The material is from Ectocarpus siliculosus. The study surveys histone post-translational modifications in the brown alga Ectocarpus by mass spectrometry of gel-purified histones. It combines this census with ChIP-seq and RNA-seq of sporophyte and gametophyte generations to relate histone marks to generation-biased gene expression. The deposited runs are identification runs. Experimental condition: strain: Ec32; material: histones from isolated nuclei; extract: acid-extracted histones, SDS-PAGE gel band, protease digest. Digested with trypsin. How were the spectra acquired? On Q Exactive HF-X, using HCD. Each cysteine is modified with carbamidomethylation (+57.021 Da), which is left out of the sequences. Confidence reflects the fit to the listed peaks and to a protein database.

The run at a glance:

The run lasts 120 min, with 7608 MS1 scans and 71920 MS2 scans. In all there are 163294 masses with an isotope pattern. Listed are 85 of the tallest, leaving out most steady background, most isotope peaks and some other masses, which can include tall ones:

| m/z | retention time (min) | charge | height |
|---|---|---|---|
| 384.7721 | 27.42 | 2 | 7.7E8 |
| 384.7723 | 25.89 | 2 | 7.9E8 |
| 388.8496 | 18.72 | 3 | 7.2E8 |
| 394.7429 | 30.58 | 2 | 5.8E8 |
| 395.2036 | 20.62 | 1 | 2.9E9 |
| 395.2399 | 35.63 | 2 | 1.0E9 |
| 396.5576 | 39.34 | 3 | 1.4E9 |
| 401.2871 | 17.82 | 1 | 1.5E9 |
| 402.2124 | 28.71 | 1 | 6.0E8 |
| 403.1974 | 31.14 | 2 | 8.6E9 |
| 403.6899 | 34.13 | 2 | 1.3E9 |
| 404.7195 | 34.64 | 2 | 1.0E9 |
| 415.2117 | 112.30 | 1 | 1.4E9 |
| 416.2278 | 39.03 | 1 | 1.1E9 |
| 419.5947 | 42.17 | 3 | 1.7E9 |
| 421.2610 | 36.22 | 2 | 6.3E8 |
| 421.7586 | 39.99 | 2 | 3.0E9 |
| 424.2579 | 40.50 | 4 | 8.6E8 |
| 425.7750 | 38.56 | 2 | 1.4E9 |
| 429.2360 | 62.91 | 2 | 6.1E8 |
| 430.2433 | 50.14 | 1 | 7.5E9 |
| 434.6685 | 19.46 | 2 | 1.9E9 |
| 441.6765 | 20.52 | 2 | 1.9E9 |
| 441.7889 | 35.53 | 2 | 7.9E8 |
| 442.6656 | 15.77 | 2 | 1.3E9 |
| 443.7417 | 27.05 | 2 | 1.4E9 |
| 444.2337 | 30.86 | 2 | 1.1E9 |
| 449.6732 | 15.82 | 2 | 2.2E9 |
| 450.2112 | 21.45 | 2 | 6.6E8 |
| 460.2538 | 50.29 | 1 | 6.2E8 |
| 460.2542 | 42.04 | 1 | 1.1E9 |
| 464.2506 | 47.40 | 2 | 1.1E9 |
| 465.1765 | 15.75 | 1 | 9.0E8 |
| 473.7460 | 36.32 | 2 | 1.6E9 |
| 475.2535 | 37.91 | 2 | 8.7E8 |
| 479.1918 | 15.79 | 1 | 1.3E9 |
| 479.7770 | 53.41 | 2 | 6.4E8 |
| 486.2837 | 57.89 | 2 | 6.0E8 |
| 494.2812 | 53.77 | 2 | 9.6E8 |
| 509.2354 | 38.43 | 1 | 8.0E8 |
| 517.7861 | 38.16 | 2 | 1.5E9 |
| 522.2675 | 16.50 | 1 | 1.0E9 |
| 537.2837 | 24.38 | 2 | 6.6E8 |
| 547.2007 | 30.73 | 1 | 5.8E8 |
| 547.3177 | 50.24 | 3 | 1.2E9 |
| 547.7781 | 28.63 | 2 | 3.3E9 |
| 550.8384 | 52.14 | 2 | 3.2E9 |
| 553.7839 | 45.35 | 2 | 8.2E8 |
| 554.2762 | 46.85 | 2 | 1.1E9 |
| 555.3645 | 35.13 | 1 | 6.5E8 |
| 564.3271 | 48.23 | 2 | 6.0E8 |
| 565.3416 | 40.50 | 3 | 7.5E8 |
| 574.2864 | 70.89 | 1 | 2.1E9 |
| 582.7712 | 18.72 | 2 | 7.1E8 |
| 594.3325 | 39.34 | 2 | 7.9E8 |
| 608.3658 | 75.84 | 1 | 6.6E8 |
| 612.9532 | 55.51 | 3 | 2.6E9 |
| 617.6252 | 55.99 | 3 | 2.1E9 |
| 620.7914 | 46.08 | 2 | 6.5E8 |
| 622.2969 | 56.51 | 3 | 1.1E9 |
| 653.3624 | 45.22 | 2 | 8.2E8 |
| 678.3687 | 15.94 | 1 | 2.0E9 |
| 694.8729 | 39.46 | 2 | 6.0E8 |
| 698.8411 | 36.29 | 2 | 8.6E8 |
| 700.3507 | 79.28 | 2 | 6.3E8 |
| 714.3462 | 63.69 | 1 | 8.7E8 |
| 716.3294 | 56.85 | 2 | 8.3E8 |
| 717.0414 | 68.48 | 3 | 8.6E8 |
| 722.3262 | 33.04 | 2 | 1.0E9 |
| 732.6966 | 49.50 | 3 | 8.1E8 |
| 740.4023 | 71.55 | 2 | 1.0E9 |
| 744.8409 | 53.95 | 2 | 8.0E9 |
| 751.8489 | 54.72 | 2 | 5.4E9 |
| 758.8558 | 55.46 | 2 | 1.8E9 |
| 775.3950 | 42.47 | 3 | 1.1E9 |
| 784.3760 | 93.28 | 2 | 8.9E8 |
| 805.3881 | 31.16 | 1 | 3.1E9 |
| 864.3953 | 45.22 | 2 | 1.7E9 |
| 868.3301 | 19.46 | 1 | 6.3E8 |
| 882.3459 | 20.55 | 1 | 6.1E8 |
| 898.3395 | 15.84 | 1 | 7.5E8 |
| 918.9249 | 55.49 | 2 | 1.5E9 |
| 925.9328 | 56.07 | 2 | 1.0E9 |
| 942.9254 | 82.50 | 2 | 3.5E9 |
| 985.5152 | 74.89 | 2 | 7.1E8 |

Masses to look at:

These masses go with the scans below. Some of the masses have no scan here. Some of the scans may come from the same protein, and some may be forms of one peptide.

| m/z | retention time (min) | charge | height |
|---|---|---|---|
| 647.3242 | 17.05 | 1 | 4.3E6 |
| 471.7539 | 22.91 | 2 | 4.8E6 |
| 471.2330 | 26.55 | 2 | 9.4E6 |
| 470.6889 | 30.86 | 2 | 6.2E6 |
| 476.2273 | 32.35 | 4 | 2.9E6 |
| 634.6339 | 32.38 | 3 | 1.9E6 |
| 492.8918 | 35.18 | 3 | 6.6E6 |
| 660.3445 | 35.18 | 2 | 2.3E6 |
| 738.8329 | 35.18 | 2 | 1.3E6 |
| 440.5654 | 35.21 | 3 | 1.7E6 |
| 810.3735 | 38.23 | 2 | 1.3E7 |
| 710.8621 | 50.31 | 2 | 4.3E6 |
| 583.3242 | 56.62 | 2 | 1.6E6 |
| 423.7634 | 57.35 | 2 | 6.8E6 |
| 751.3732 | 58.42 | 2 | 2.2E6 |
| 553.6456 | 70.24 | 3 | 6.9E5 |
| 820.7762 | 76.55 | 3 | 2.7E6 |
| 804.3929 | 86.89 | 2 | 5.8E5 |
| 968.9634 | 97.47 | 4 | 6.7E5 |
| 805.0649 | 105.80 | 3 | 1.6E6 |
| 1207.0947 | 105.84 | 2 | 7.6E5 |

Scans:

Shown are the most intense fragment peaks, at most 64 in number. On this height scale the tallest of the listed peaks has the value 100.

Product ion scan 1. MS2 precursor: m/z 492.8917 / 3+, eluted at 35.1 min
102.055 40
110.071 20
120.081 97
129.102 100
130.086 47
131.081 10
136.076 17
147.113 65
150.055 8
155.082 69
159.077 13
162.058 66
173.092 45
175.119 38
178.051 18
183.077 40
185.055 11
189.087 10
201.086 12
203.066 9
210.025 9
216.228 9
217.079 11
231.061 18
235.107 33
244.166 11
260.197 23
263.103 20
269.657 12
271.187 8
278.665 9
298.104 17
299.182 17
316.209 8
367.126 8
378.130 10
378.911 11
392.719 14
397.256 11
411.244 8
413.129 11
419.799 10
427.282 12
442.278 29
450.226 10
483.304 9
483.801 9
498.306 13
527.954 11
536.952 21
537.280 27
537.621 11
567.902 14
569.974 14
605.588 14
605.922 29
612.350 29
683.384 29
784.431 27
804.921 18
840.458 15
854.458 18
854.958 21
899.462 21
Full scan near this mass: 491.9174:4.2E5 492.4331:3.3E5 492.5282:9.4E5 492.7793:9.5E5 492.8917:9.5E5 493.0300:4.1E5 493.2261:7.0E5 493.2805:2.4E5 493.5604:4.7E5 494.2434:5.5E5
Explained peaks:
y1: 147.113
y2: 260.197
y3: 397.256
y4: 498.306
y5: 612.350
y6: 683.384
y7: 784.431
y7++: 392.719
y8: 899.462
b2: 201.086
y1-H2O: 129.102
y1-NH3: 130.086
b2-H2O: 183.077
b3-H2O: 298.104
b4-H2O: 413.129
a1: 102.055
a2: 173.092
DD-CO internal: 203.066
DD internal: 231.061
DF-CO internal: 235.107
DF internal: 263.103
DDF internal: 378.130
H immonium: 110.071
F immonium: 120.081
Proposed sequence: EADDFDTANTHLK, 0.99
Protein: Inositol 2-dehydrogenase (Esi_0249_0030, D7FTB5)

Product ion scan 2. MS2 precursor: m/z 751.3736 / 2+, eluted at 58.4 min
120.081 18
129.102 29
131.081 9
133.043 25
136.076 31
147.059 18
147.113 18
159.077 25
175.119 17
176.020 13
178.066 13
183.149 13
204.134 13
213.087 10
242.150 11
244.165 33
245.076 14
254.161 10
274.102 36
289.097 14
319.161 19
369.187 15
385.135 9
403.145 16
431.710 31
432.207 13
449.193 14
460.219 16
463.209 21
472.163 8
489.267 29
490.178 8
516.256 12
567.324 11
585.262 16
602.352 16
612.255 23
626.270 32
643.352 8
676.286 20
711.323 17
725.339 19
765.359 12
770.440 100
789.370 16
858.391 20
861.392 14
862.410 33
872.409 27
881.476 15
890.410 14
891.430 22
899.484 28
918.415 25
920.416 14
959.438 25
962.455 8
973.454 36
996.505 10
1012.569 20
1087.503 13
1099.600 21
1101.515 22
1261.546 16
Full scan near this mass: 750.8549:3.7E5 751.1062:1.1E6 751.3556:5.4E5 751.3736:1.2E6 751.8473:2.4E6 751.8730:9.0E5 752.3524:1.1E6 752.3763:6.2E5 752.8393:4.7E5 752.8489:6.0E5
Explained peaks:
y1: 147.113
y2: 204.134
y3: 319.161
y5: 489.267
y6: 602.352
y8: 770.440
y9: 899.484
y10: 1012.569
y11: 1099.600
b2: 159.077
b3: 274.102
b4: 403.145
b5: 490.178
y1-H2O: 129.102
y9-H2O: 881.476
b4-H2O: 385.135
b5-H2O: 472.163
a2: 131.081
ALG internal: 242.150
Proposed sequence: TGDESLEPALGIDGK, 0.99
Protein: Inositol 2-dehydrogenase (Esi_0249_0030, D7FTB5)

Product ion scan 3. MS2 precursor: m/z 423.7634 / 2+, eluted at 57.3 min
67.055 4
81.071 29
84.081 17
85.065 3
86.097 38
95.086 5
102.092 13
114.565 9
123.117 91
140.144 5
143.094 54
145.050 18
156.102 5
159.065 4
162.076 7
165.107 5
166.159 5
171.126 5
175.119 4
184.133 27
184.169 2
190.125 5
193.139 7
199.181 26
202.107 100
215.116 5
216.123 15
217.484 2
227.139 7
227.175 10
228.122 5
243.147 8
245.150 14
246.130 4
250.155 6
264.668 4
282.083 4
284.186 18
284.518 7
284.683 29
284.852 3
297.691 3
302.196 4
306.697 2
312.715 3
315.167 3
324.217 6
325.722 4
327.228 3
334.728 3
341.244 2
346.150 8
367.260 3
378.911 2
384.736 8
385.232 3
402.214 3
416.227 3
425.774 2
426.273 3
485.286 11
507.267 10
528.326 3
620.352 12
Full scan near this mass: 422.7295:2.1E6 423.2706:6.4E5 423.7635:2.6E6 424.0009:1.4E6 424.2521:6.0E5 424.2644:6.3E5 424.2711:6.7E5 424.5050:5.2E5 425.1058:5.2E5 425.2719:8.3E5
Explained peaks:
y1: 175.119
y4: 507.267
y5: 620.352
b2: 227.175
a2: 199.181
L/I immonium: 86.097
Proposed sequence: LLLGFQR, 0.75
Protein: Inositol 2-dehydrogenase (Esi_0249_0030, D7FTB5), if the peptide is right

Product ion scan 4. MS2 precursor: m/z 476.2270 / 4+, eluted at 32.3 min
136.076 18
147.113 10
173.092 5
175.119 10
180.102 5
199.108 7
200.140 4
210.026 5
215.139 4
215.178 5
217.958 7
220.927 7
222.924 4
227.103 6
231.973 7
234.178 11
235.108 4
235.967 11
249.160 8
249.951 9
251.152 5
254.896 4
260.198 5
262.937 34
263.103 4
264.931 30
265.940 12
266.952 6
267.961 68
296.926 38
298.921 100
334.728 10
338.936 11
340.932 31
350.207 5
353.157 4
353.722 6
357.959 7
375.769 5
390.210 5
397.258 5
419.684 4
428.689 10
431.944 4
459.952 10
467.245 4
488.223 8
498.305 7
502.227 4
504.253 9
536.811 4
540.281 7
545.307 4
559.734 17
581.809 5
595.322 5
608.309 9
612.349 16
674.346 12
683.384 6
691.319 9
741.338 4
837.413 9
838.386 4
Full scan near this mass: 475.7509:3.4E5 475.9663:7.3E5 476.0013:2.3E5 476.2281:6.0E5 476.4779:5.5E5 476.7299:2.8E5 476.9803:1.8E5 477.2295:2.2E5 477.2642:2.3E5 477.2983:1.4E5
Relative to scan 1, the neutral mass is about 425.23 Da heavier. Shared peaks include that scan's y1, y2, y3, y4, y5 and y6.
Explained peaks:
y1: 147.113
y2: 260.198
y3: 397.258
y4: 498.305
y5: 612.349
y6: 683.384
b2: 227.103
b7: 741.338
b8++: 428.689
b9++: 502.227
b10++: 559.734
y5-NH3: 595.322
b6-H2O: 608.309
b8-H2O++: 419.684
a2: 199.108
Proposed sequence: PEAKEADDFDTANTHLK, 0.99
Protein: Inositol 2-dehydrogenase (Esi_0249_0030, D7FTB5)

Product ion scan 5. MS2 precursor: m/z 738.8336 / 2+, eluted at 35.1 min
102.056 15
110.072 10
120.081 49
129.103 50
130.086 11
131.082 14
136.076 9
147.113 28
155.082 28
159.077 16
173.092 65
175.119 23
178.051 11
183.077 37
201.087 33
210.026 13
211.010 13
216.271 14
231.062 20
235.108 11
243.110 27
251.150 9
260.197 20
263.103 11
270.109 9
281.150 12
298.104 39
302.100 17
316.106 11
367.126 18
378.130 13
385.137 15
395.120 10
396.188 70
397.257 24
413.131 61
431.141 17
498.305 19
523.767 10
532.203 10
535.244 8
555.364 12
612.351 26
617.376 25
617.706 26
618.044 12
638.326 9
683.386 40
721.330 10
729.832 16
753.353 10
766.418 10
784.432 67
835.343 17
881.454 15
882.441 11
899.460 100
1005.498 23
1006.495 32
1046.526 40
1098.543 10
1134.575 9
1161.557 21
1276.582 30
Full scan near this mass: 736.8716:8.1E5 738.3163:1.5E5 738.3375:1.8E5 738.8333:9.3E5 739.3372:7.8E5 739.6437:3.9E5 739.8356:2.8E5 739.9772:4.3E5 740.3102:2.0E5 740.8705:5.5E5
Same neutral mass as scan 1, in a different charge state and at about the same time. The peaks in common include that scan's y1, y2, y3, y4, y5, y6, y7 and y8.
Explained peaks:
y1: 147.113
y2: 260.197
y3: 397.257
y4: 498.305
y5: 612.351
y6: 683.386
y7: 784.432
y8: 899.460
y9: 1046.526
y9++: 523.767
y10: 1161.557
y11: 1276.582
b2: 201.087
b4: 431.141
y1-H2O: 129.103
y1-NH3: 130.086
y7-H2O: 766.418
y8-H2O: 881.454
y8-NH3: 882.441
b2-H2O: 183.077
b3-H2O: 298.104
b4-H2O: 413.131
a1: 102.056
a2: 173.092
precursor-H2O++: 729.832
DD internal: 231.062
DF-CO internal: 235.108
HL internal: 251.150
DF internal: 263.103
ADD internal: 302.100
DDF internal: 378.130
H immonium: 110.072
F immonium: 120.081
Proposed sequence: EADDFDTANTHLK, 0.99
Protein: Inositol 2-dehydrogenase (Esi_0249_0030, D7FTB5)

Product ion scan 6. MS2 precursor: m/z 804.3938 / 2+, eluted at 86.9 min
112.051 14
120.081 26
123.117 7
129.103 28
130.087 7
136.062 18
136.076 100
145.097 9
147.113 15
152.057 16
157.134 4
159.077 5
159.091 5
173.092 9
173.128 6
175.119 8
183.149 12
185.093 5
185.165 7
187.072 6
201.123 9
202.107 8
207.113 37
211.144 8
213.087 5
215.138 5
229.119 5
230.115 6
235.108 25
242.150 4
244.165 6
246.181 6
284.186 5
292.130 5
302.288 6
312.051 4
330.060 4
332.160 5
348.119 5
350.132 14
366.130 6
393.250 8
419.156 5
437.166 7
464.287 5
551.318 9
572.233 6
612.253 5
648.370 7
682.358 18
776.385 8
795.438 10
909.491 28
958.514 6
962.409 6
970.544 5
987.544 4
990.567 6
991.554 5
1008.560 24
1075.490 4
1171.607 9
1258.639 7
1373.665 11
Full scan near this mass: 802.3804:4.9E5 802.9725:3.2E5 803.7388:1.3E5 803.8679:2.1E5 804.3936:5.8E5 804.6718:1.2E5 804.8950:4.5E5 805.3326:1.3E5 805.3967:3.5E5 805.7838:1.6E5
Explained peaks:
y1: 147.113
y2: 246.181
y3: 393.250
y4: 464.287
y5: 551.318
y6: 682.358
y7: 795.438
y8: 909.491
y9: 1008.560
y10: 1171.607
y11: 1258.639
y12: 1373.665
b2: 235.108
b3: 350.132
b4: 437.166
y1-H2O: 129.103
y1-NH3: 130.087
b4-H2O: 419.156
a2: 207.113
SA internal: 159.077
AD internal: 187.072
DSY-H2O internal: 348.119
DSY internal: 366.130
F immonium: 120.081
Y immonium: 136.076
Proposed sequence: YADSYVNIMSAFVK, 0.99
Protein: Inositol 2-dehydrogenase (Esi_0249_0030, D7FTB5)

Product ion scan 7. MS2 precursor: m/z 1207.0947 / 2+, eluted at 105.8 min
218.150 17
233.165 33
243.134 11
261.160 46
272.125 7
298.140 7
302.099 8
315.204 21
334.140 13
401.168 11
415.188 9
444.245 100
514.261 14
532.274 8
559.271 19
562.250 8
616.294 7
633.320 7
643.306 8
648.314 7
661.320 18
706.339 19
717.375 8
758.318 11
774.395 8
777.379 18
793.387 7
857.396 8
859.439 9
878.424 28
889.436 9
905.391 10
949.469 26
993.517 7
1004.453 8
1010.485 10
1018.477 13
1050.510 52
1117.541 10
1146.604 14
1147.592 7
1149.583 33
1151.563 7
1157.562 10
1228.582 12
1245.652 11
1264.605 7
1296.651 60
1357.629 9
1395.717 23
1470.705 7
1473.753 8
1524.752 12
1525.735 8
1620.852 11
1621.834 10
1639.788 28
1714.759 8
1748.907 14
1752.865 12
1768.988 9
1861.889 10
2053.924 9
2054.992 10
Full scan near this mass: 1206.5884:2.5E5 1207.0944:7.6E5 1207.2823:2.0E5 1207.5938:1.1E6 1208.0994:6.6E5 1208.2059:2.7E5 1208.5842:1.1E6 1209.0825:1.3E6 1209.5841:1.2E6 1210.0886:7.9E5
Explained peaks:
y2: 218.150
y4: 444.245
y5: 559.271
y6: 706.339
y7: 777.379
y8: 878.424
y9: 949.469
y10: 1050.510
y11: 1149.583
y12: 1296.651
y13: 1395.717
y14: 1524.752
y15: 1639.788
y16: 1752.865
b2: 261.160
b5: 532.274
b6: 661.320
b7: 774.395
b8: 889.436
b9: 1018.477
b10: 1117.541
b11: 1264.605
b5-H2O: 514.261
b6-H2O: 643.306
a2: 233.165
a6: 633.320
EI internal: 243.134
VGD internal: 272.125
PEA internal: 298.140
GDE internal: 302.099
AFD internal: 334.140
VGDE internal: 401.168
Proposed sequence: FLVGDEIDEVFVTATAFDPEAK, 0.99
Protein: Inositol 2-dehydrogenase (Esi_0249_0030, D7FTB5)

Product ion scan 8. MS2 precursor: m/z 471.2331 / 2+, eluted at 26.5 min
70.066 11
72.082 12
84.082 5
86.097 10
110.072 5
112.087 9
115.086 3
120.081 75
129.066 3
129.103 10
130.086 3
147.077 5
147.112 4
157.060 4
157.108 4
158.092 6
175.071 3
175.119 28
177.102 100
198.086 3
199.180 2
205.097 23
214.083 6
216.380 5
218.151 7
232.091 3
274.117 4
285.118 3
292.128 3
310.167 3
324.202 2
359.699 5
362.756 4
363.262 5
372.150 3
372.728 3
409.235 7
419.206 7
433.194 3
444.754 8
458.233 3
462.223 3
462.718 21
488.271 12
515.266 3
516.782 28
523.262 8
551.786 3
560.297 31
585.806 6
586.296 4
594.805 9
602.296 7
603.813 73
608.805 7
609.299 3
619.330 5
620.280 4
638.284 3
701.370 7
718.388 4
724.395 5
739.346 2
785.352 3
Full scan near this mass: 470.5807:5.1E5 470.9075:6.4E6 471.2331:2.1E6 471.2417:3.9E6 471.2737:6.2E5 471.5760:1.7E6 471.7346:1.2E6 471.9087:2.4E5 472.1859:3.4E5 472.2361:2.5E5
Explained peaks:
y1: 175.119
y4: 523.262
y5: 638.284
y6: 785.352
b3: 419.206
b5: 620.280
y1-H2O: 157.108
y1-NH3: 158.092
precursor-H2O++: 462.223
precursor-NH3++: 462.718
R-NH3 immonium: 112.087
F immonium: 120.081
Proposed sequence: RFDSNFR, 0.99
Protein: Inositol 2-dehydrogenase (Esi_0249_0030, D7FTB5)

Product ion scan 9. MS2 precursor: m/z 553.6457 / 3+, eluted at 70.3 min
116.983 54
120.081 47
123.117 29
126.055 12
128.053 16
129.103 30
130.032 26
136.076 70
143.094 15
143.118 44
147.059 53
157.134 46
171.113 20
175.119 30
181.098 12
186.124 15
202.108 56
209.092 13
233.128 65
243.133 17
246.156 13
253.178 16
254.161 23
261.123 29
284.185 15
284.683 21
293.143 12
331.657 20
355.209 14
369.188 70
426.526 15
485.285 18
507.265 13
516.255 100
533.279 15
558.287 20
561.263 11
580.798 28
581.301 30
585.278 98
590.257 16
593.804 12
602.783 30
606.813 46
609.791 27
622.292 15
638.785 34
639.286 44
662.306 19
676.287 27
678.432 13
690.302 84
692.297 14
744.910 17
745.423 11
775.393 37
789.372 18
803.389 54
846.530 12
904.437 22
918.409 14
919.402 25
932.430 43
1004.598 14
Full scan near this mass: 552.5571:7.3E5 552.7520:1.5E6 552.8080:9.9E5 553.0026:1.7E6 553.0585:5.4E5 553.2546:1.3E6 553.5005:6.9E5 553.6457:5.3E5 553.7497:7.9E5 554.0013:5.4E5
Explained peaks:
y1: 175.119
y4: 507.265
y7: 846.530
y13++: 744.910
b2: 171.113
a2: 143.118
F immonium: 120.081
Proposed sequence: AVADNDVKLLLGFQR, 0.90
Protein: Inositol 2-dehydrogenase (Esi_0249_0030, D7FTB5)

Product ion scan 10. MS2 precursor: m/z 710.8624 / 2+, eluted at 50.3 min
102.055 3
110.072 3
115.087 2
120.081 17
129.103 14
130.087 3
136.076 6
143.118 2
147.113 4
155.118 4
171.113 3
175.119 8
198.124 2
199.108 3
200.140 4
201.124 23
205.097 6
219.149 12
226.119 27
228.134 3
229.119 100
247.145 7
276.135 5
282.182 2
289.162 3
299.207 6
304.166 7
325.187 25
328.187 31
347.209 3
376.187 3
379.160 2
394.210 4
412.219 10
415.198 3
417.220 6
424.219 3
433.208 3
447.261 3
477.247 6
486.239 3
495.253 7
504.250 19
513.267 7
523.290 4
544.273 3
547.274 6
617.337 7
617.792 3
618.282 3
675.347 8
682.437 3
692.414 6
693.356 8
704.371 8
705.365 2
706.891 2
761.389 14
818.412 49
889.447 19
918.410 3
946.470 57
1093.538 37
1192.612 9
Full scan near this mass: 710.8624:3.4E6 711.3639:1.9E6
Explained peaks:
y1: 175.119
y2: 289.162
y4: 417.220
y5: 504.250
y6: 617.337
y7: 704.371
y8: 761.389
y9: 818.412
y10: 889.447
y11: 946.470
y12: 1093.538
y12++: 547.274
y13: 1192.612
b2: 229.119
b3: 328.187
y5-H2O: 486.239
a2: 201.124
FG internal: 205.097
VF-CO internal: 219.149
VF internal: 247.145
FGA internal: 276.135
VFG internal: 304.166
EVF internal: 376.187
EVFG internal: 433.208
E immonium: 102.055
F immonium: 120.081
Proposed sequence: VEVFGAGGSISGANR, 0.99
Protein: Inositol 2-dehydrogenase (Esi_0249_0030, D7FTB5)

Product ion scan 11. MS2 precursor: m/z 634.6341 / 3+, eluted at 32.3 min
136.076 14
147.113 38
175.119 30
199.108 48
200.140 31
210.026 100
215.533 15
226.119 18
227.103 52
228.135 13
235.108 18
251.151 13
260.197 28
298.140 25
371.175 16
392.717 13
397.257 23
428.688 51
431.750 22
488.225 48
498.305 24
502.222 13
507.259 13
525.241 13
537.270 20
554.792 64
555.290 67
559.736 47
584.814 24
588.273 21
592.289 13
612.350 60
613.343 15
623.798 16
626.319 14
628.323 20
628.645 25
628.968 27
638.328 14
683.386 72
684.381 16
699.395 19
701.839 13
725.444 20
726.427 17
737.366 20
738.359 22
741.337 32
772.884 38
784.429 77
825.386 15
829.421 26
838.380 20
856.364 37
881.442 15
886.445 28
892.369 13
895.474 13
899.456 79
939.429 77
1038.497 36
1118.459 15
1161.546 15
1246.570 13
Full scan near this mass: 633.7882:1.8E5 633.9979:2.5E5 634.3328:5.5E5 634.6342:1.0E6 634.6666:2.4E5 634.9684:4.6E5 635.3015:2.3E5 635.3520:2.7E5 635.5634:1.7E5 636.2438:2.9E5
Same neutral mass as scan 4, in a different charge state and at about the same time. The peaks in common include that scan's b9++, b10++, y1, y2, y3, y4, y5 and y6.
Explained peaks:
y1: 147.113
y2: 260.197
y3: 397.257
y4: 498.305
y5: 612.350
y6: 683.386
y7: 784.429
y7++: 392.717
y8: 899.456
y10: 1161.546
b2: 227.103
b3: 298.140
b6: 626.319
b7: 741.337
b7++: 371.175
b8: 856.364
b8++: 428.688
b9++: 502.222
b10: 1118.459
b10++: 559.736
y8-H2O: 881.442
b5-H2O: 537.270
a2: 199.108
precursor-NH3+++: 628.968
AK internal: 200.140
HL internal: 251.151
Proposed sequence: PEAKEADDFDTANTHLK, 0.99
Protein: Inositol 2-dehydrogenase (Esi_0249_0030, D7FTB5)

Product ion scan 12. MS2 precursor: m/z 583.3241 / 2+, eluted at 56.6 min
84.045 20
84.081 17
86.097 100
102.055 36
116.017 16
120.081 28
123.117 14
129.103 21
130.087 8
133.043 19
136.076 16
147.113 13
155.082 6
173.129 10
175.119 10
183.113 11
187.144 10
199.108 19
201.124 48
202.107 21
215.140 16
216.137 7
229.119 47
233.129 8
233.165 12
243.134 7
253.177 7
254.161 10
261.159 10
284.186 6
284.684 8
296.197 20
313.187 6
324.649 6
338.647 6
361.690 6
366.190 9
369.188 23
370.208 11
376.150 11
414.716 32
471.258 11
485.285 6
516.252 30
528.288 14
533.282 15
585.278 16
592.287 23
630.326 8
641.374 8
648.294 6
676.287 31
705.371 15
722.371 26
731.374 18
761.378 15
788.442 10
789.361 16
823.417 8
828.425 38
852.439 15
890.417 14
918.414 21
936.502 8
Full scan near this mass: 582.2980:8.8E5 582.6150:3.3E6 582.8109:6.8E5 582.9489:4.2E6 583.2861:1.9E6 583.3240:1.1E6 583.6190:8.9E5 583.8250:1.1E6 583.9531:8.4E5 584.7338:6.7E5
Explained peaks:
y1: 175.119
y6: 592.287
y7: 705.371
y8: 852.439
b2: 201.124
y6-CH4SO: 528.288
y7-CH4SO: 641.374
y8-CH4SO: 788.442
b2-H2O: 183.113
b3-H2O: 296.197
a2: 173.129
L/I immonium: 86.097
F immonium: 120.081
Proposed sequence: VTIFIGM(+15.99)AAAR, 0.99
Protein: Inositol 2-dehydrogenase (Esi_0249_0030, D7FTB5)

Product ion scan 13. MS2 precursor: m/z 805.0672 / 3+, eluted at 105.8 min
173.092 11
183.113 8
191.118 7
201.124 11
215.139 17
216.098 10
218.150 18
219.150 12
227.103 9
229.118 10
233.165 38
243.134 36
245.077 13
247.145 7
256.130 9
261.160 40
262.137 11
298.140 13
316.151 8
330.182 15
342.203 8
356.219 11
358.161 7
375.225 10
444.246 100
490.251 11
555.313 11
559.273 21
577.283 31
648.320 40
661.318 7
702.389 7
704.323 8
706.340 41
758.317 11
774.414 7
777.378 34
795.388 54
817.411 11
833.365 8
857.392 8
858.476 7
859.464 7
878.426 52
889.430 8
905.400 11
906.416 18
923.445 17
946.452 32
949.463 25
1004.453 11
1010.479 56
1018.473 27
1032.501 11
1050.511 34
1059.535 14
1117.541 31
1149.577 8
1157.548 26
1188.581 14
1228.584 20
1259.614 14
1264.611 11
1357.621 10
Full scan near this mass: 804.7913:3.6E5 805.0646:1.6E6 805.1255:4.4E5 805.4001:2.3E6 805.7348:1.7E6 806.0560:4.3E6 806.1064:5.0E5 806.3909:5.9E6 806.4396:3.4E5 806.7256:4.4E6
The same neutral mass as scan 7, in a different charge state and at about the same time. Recurring here: that scan's y4, y5, y6, y7, y8, y9, y10 and y11.
Explained peaks:
y2: 218.150
y4: 444.246
y5: 559.273
y6: 706.340
y7: 777.378
y8: 878.426
y9: 949.463
y10: 1050.511
y11: 1149.577
b2: 261.160
b6: 661.318
b8: 889.430
b9: 1018.473
b10: 1117.541
b11: 1264.611
y2-NH3: 201.124
y10-H2O: 1032.501
a2: 233.165
TA internal: 173.092
VF-CO internal: 219.150
PE internal: 227.103
ID internal: 229.118
DE internal: 245.077
VF internal: 247.145
PEA internal: 298.140
DEI internal: 358.161
Proposed sequence: FLVGDEIDEVFVTATAFDPEAK, 0.99
Protein: Inositol 2-dehydrogenase (Esi_0249_0030, D7FTB5)
Apparently also in the isolation window: LELAQFDELEAFSQFASDLDK/3 at m/z 806.06, with b2 243.134, b3 356.219, y3 375.225, y4 490.251, b5 555.313, y5 577.283, y6 648.320, y7 795.388, b7 817.411, y8 923.445, b8 946.452, y9 1010.479, b9 1059.535, y10 1157.548, b10 1188.581, y11 1228.584, b11 1259.614, y12 1357.621

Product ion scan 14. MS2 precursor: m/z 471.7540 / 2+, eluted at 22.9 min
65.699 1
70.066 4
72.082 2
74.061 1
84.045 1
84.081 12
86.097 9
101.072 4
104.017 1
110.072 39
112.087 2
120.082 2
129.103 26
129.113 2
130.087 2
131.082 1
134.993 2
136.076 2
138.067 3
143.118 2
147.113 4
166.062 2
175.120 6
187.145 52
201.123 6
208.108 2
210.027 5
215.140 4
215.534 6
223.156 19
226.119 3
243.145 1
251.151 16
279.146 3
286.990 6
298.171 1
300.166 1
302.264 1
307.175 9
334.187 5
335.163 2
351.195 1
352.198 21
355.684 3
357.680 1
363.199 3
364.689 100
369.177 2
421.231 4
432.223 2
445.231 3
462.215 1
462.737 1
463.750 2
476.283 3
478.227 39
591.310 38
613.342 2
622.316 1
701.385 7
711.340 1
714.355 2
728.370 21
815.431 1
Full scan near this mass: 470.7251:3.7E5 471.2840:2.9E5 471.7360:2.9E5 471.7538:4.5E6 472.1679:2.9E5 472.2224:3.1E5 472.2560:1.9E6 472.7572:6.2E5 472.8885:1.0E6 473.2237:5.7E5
Explained peaks:
y4: 478.227
y5: 591.310
y6: 728.370
y6++: 364.689
y7++: 421.231
b2: 215.140
b3: 352.198
y6-NH3: 711.340
y6-H2O++: 355.684
b3-H2O: 334.187
a1: 74.061
a2: 187.145
IH-CO internal: 223.156
IH internal: 251.151
L/I immonium: 86.097
H immonium: 110.072
R-NH3 immonium: 112.087
R immonium: 129.113
Proposed sequence: TIHITSRD, 0.95
Protein: Inositol 2-dehydrogenase (Esi_0249_0030, D7FTB5)

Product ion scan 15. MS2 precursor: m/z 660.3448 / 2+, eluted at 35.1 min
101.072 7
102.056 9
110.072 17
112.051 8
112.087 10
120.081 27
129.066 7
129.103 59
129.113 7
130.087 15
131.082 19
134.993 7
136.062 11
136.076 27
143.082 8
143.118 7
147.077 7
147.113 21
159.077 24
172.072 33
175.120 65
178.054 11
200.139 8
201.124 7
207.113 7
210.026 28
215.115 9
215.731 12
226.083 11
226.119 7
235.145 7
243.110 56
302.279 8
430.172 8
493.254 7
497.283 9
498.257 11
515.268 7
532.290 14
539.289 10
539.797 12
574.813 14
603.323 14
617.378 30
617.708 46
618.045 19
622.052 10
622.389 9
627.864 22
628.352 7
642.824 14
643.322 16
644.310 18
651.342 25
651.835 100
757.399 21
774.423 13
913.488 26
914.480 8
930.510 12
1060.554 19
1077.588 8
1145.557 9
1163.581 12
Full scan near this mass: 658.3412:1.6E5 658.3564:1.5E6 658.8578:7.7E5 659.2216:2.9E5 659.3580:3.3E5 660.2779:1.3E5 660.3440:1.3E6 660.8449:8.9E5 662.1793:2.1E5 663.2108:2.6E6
Explained peaks:
y1: 175.120
y4: 532.290
y6: 774.423
y8: 930.510
y9: 1077.588
y9++: 539.289
y10++: 574.813
y11++: 603.323
b2: 172.072
b3: 243.110
b11: 1145.557
y4-NH3: 515.268
y5-H2O: 643.322
y5-NH3: 644.310
y6-NH3: 757.399
y8-NH3: 913.488
y9-NH3: 1060.554
b3-NH3: 226.083
b5-NH3: 430.172
a3: 215.115
precursor-H2O++: 651.342
precursor-NH3++: 651.835
GA-CO internal: 101.072
GA internal: 129.066
E immonium: 102.056
R-NH3 immonium: 112.087
F immonium: 120.081
R immonium: 129.113
Proposed sequence: NGAFGVIENSRR, 0.99
Protein: Inositol 2-dehydrogenase (Esi_0249_0030, D7FTB5)

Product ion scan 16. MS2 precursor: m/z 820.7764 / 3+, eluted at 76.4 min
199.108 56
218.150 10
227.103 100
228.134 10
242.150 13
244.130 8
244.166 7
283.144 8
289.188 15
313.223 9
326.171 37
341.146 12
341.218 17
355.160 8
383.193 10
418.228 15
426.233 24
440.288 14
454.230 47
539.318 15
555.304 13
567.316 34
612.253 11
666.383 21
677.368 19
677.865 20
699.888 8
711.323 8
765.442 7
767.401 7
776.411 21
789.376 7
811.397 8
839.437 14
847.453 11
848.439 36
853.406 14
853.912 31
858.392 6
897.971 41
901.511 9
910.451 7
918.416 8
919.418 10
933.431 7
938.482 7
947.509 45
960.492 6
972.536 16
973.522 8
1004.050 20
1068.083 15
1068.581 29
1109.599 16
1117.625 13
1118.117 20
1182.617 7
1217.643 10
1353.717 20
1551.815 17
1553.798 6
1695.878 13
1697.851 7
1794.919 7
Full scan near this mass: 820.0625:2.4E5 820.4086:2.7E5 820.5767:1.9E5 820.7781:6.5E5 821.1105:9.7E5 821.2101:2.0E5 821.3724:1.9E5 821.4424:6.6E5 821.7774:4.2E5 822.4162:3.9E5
Explained peaks:
y2: 218.150
y3: 289.188
y4: 418.228
y8: 901.511
y9: 972.536
y10: 1109.599
y10++: 555.304
y12: 1353.717
y12++: 677.368
y14: 1551.815
y14++: 776.411
y16: 1695.878
y16++: 848.439
y17: 1794.919
y17++: 897.971
y18++: 947.509
y19++: 1004.050
y21++: 1068.083
y22++: 1117.625
b2: 227.103
b3: 326.171
b4: 383.193
b5: 454.230
b6: 567.316
b7: 666.383
b8: 765.442
y14-H2O++: 767.401
y16-H2O++: 839.437
a2: 199.108
a5: 426.233
a6: 539.318
VGA internal: 228.134
QI internal: 242.150
VGS internal: 244.130
VGAI internal: 341.218
y12++ iso1: 677.865
y21++ iso1: 1068.581
y22++ iso1: 1118.117
Proposed sequence: PEVGAIVVGSPTPFHAEQIIEAAK, 0.99
Protein: Inositol 2-dehydrogenase (Esi_0249_0030, D7FTB5)

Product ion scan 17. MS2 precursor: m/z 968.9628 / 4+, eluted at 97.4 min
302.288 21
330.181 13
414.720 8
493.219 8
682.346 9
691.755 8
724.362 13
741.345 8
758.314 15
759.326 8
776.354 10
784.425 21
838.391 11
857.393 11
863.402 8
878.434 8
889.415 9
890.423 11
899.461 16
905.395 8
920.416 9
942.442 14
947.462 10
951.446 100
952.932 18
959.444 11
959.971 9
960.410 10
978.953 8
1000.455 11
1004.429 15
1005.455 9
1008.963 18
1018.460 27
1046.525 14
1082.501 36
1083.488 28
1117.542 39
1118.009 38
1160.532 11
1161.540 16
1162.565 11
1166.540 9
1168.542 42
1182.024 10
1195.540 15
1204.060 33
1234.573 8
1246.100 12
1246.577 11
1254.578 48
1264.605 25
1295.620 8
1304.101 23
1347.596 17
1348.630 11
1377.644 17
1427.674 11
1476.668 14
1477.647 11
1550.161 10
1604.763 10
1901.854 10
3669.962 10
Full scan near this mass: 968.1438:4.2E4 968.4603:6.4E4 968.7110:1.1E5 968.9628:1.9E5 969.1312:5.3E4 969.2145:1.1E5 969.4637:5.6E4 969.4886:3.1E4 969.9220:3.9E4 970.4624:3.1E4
Explained peaks:
y7: 784.425
y8: 899.461
y9: 1046.525
y10: 1161.540
y12: 1347.596
y13: 1476.668
y14: 1604.763
y15++: 838.391
y17: 1901.854
y17++: 951.446
y18++: 1008.963
y19++: 1082.501
y20++: 1118.009
y21++: 1168.542
y22++: 1204.060
y23++: 1254.578
y24++: 1304.101
y25++: 1377.644
b8: 889.415
b9: 1018.460
b10: 1117.542
b11: 1264.605
y17-H2O++: 942.442
y22-NH3++: 1195.540
y24-NH3++: 1295.620
b9-H2O: 1000.455
b11-H2O: 1246.577
b8 iso1: 890.423
Proposed sequence: FLVGDEIDEVFVTATAFDPEAKEADDFDTANTHLK isolated at M+2, 0.98
Protein: Inositol 2-dehydrogenase (Esi_0249_0030, D7FTB5)

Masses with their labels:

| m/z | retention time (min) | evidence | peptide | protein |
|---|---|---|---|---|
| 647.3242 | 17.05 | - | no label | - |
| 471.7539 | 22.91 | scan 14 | TIHITSRD | Inositol 2-dehydrogenase (D7FTB5) |
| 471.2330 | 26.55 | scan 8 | RFDSNFR | Inositol 2-dehydrogenase (D7FTB5) |
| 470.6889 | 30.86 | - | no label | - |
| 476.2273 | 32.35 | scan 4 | PEAKEADDFDTANTHLK | Inositol 2-dehydrogenase (D7FTB5) |
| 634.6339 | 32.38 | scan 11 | PEAKEADDFDTANTHLK | Inositol 2-dehydrogenase (D7FTB5) |
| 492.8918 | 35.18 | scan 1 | EADDFDTANTHLK | Inositol 2-dehydrogenase (D7FTB5) |
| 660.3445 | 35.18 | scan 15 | NGAFGVIENSRR | Inositol 2-dehydrogenase (D7FTB5) |
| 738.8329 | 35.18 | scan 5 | EADDFDTANTHLK | Inositol 2-dehydrogenase (D7FTB5) |
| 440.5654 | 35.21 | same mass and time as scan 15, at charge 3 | NGAFGVIENSRR | Inositol 2-dehydrogenase (D7FTB5) |
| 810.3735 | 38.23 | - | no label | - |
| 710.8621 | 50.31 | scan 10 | VEVFGAGGSISGANR | Inositol 2-dehydrogenase (D7FTB5) |
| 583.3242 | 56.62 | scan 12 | VTIFIGM(+15.99)AAAR | Inositol 2-dehydrogenase (D7FTB5) |
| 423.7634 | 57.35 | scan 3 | LLLGFQR (uncertain) | Inositol 2-dehydrogenase (D7FTB5), if the peptide is right |
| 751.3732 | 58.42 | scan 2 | TGDESLEPALGIDGK | Inositol 2-dehydrogenase (D7FTB5) |
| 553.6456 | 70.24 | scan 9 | AVADNDVKLLLGFQR | Inositol 2-dehydrogenase (D7FTB5) |
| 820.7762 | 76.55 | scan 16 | PEVGAIVVGSPTPFHAEQIIEAAK | Inositol 2-dehydrogenase (D7FTB5) |
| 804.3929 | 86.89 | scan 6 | YADSYVNIMSAFVK | Inositol 2-dehydrogenase (D7FTB5) |
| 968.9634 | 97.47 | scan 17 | FLVGDEIDEVFVTATAFDPEAKEADDFDTANTHLK isolated at M+2 | Inositol 2-dehydrogenase (D7FTB5) |
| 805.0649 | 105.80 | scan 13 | FLVGDEIDEVFVTATAFDPEAK | Inositol 2-dehydrogenase (D7FTB5) |
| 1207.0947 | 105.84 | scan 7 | FLVGDEIDEVFVTATAFDPEAK | Inositol 2-dehydrogenase (D7FTB5) |

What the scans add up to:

- Scans 1, 2, 4, 5, 6, 7, 8, 9, 10, 11, 12, 13, 14, 15, 16 and 17: 13 peptides of Inositol 2-dehydrogenase (Esi_0249_0030, D7FTB5). These scans cover residues 113-136, 160-181, 197-204, 233-267, 270-281, 290-304, 330-343 and 347-372 of its 391 residues. Scan 3 may belong here too.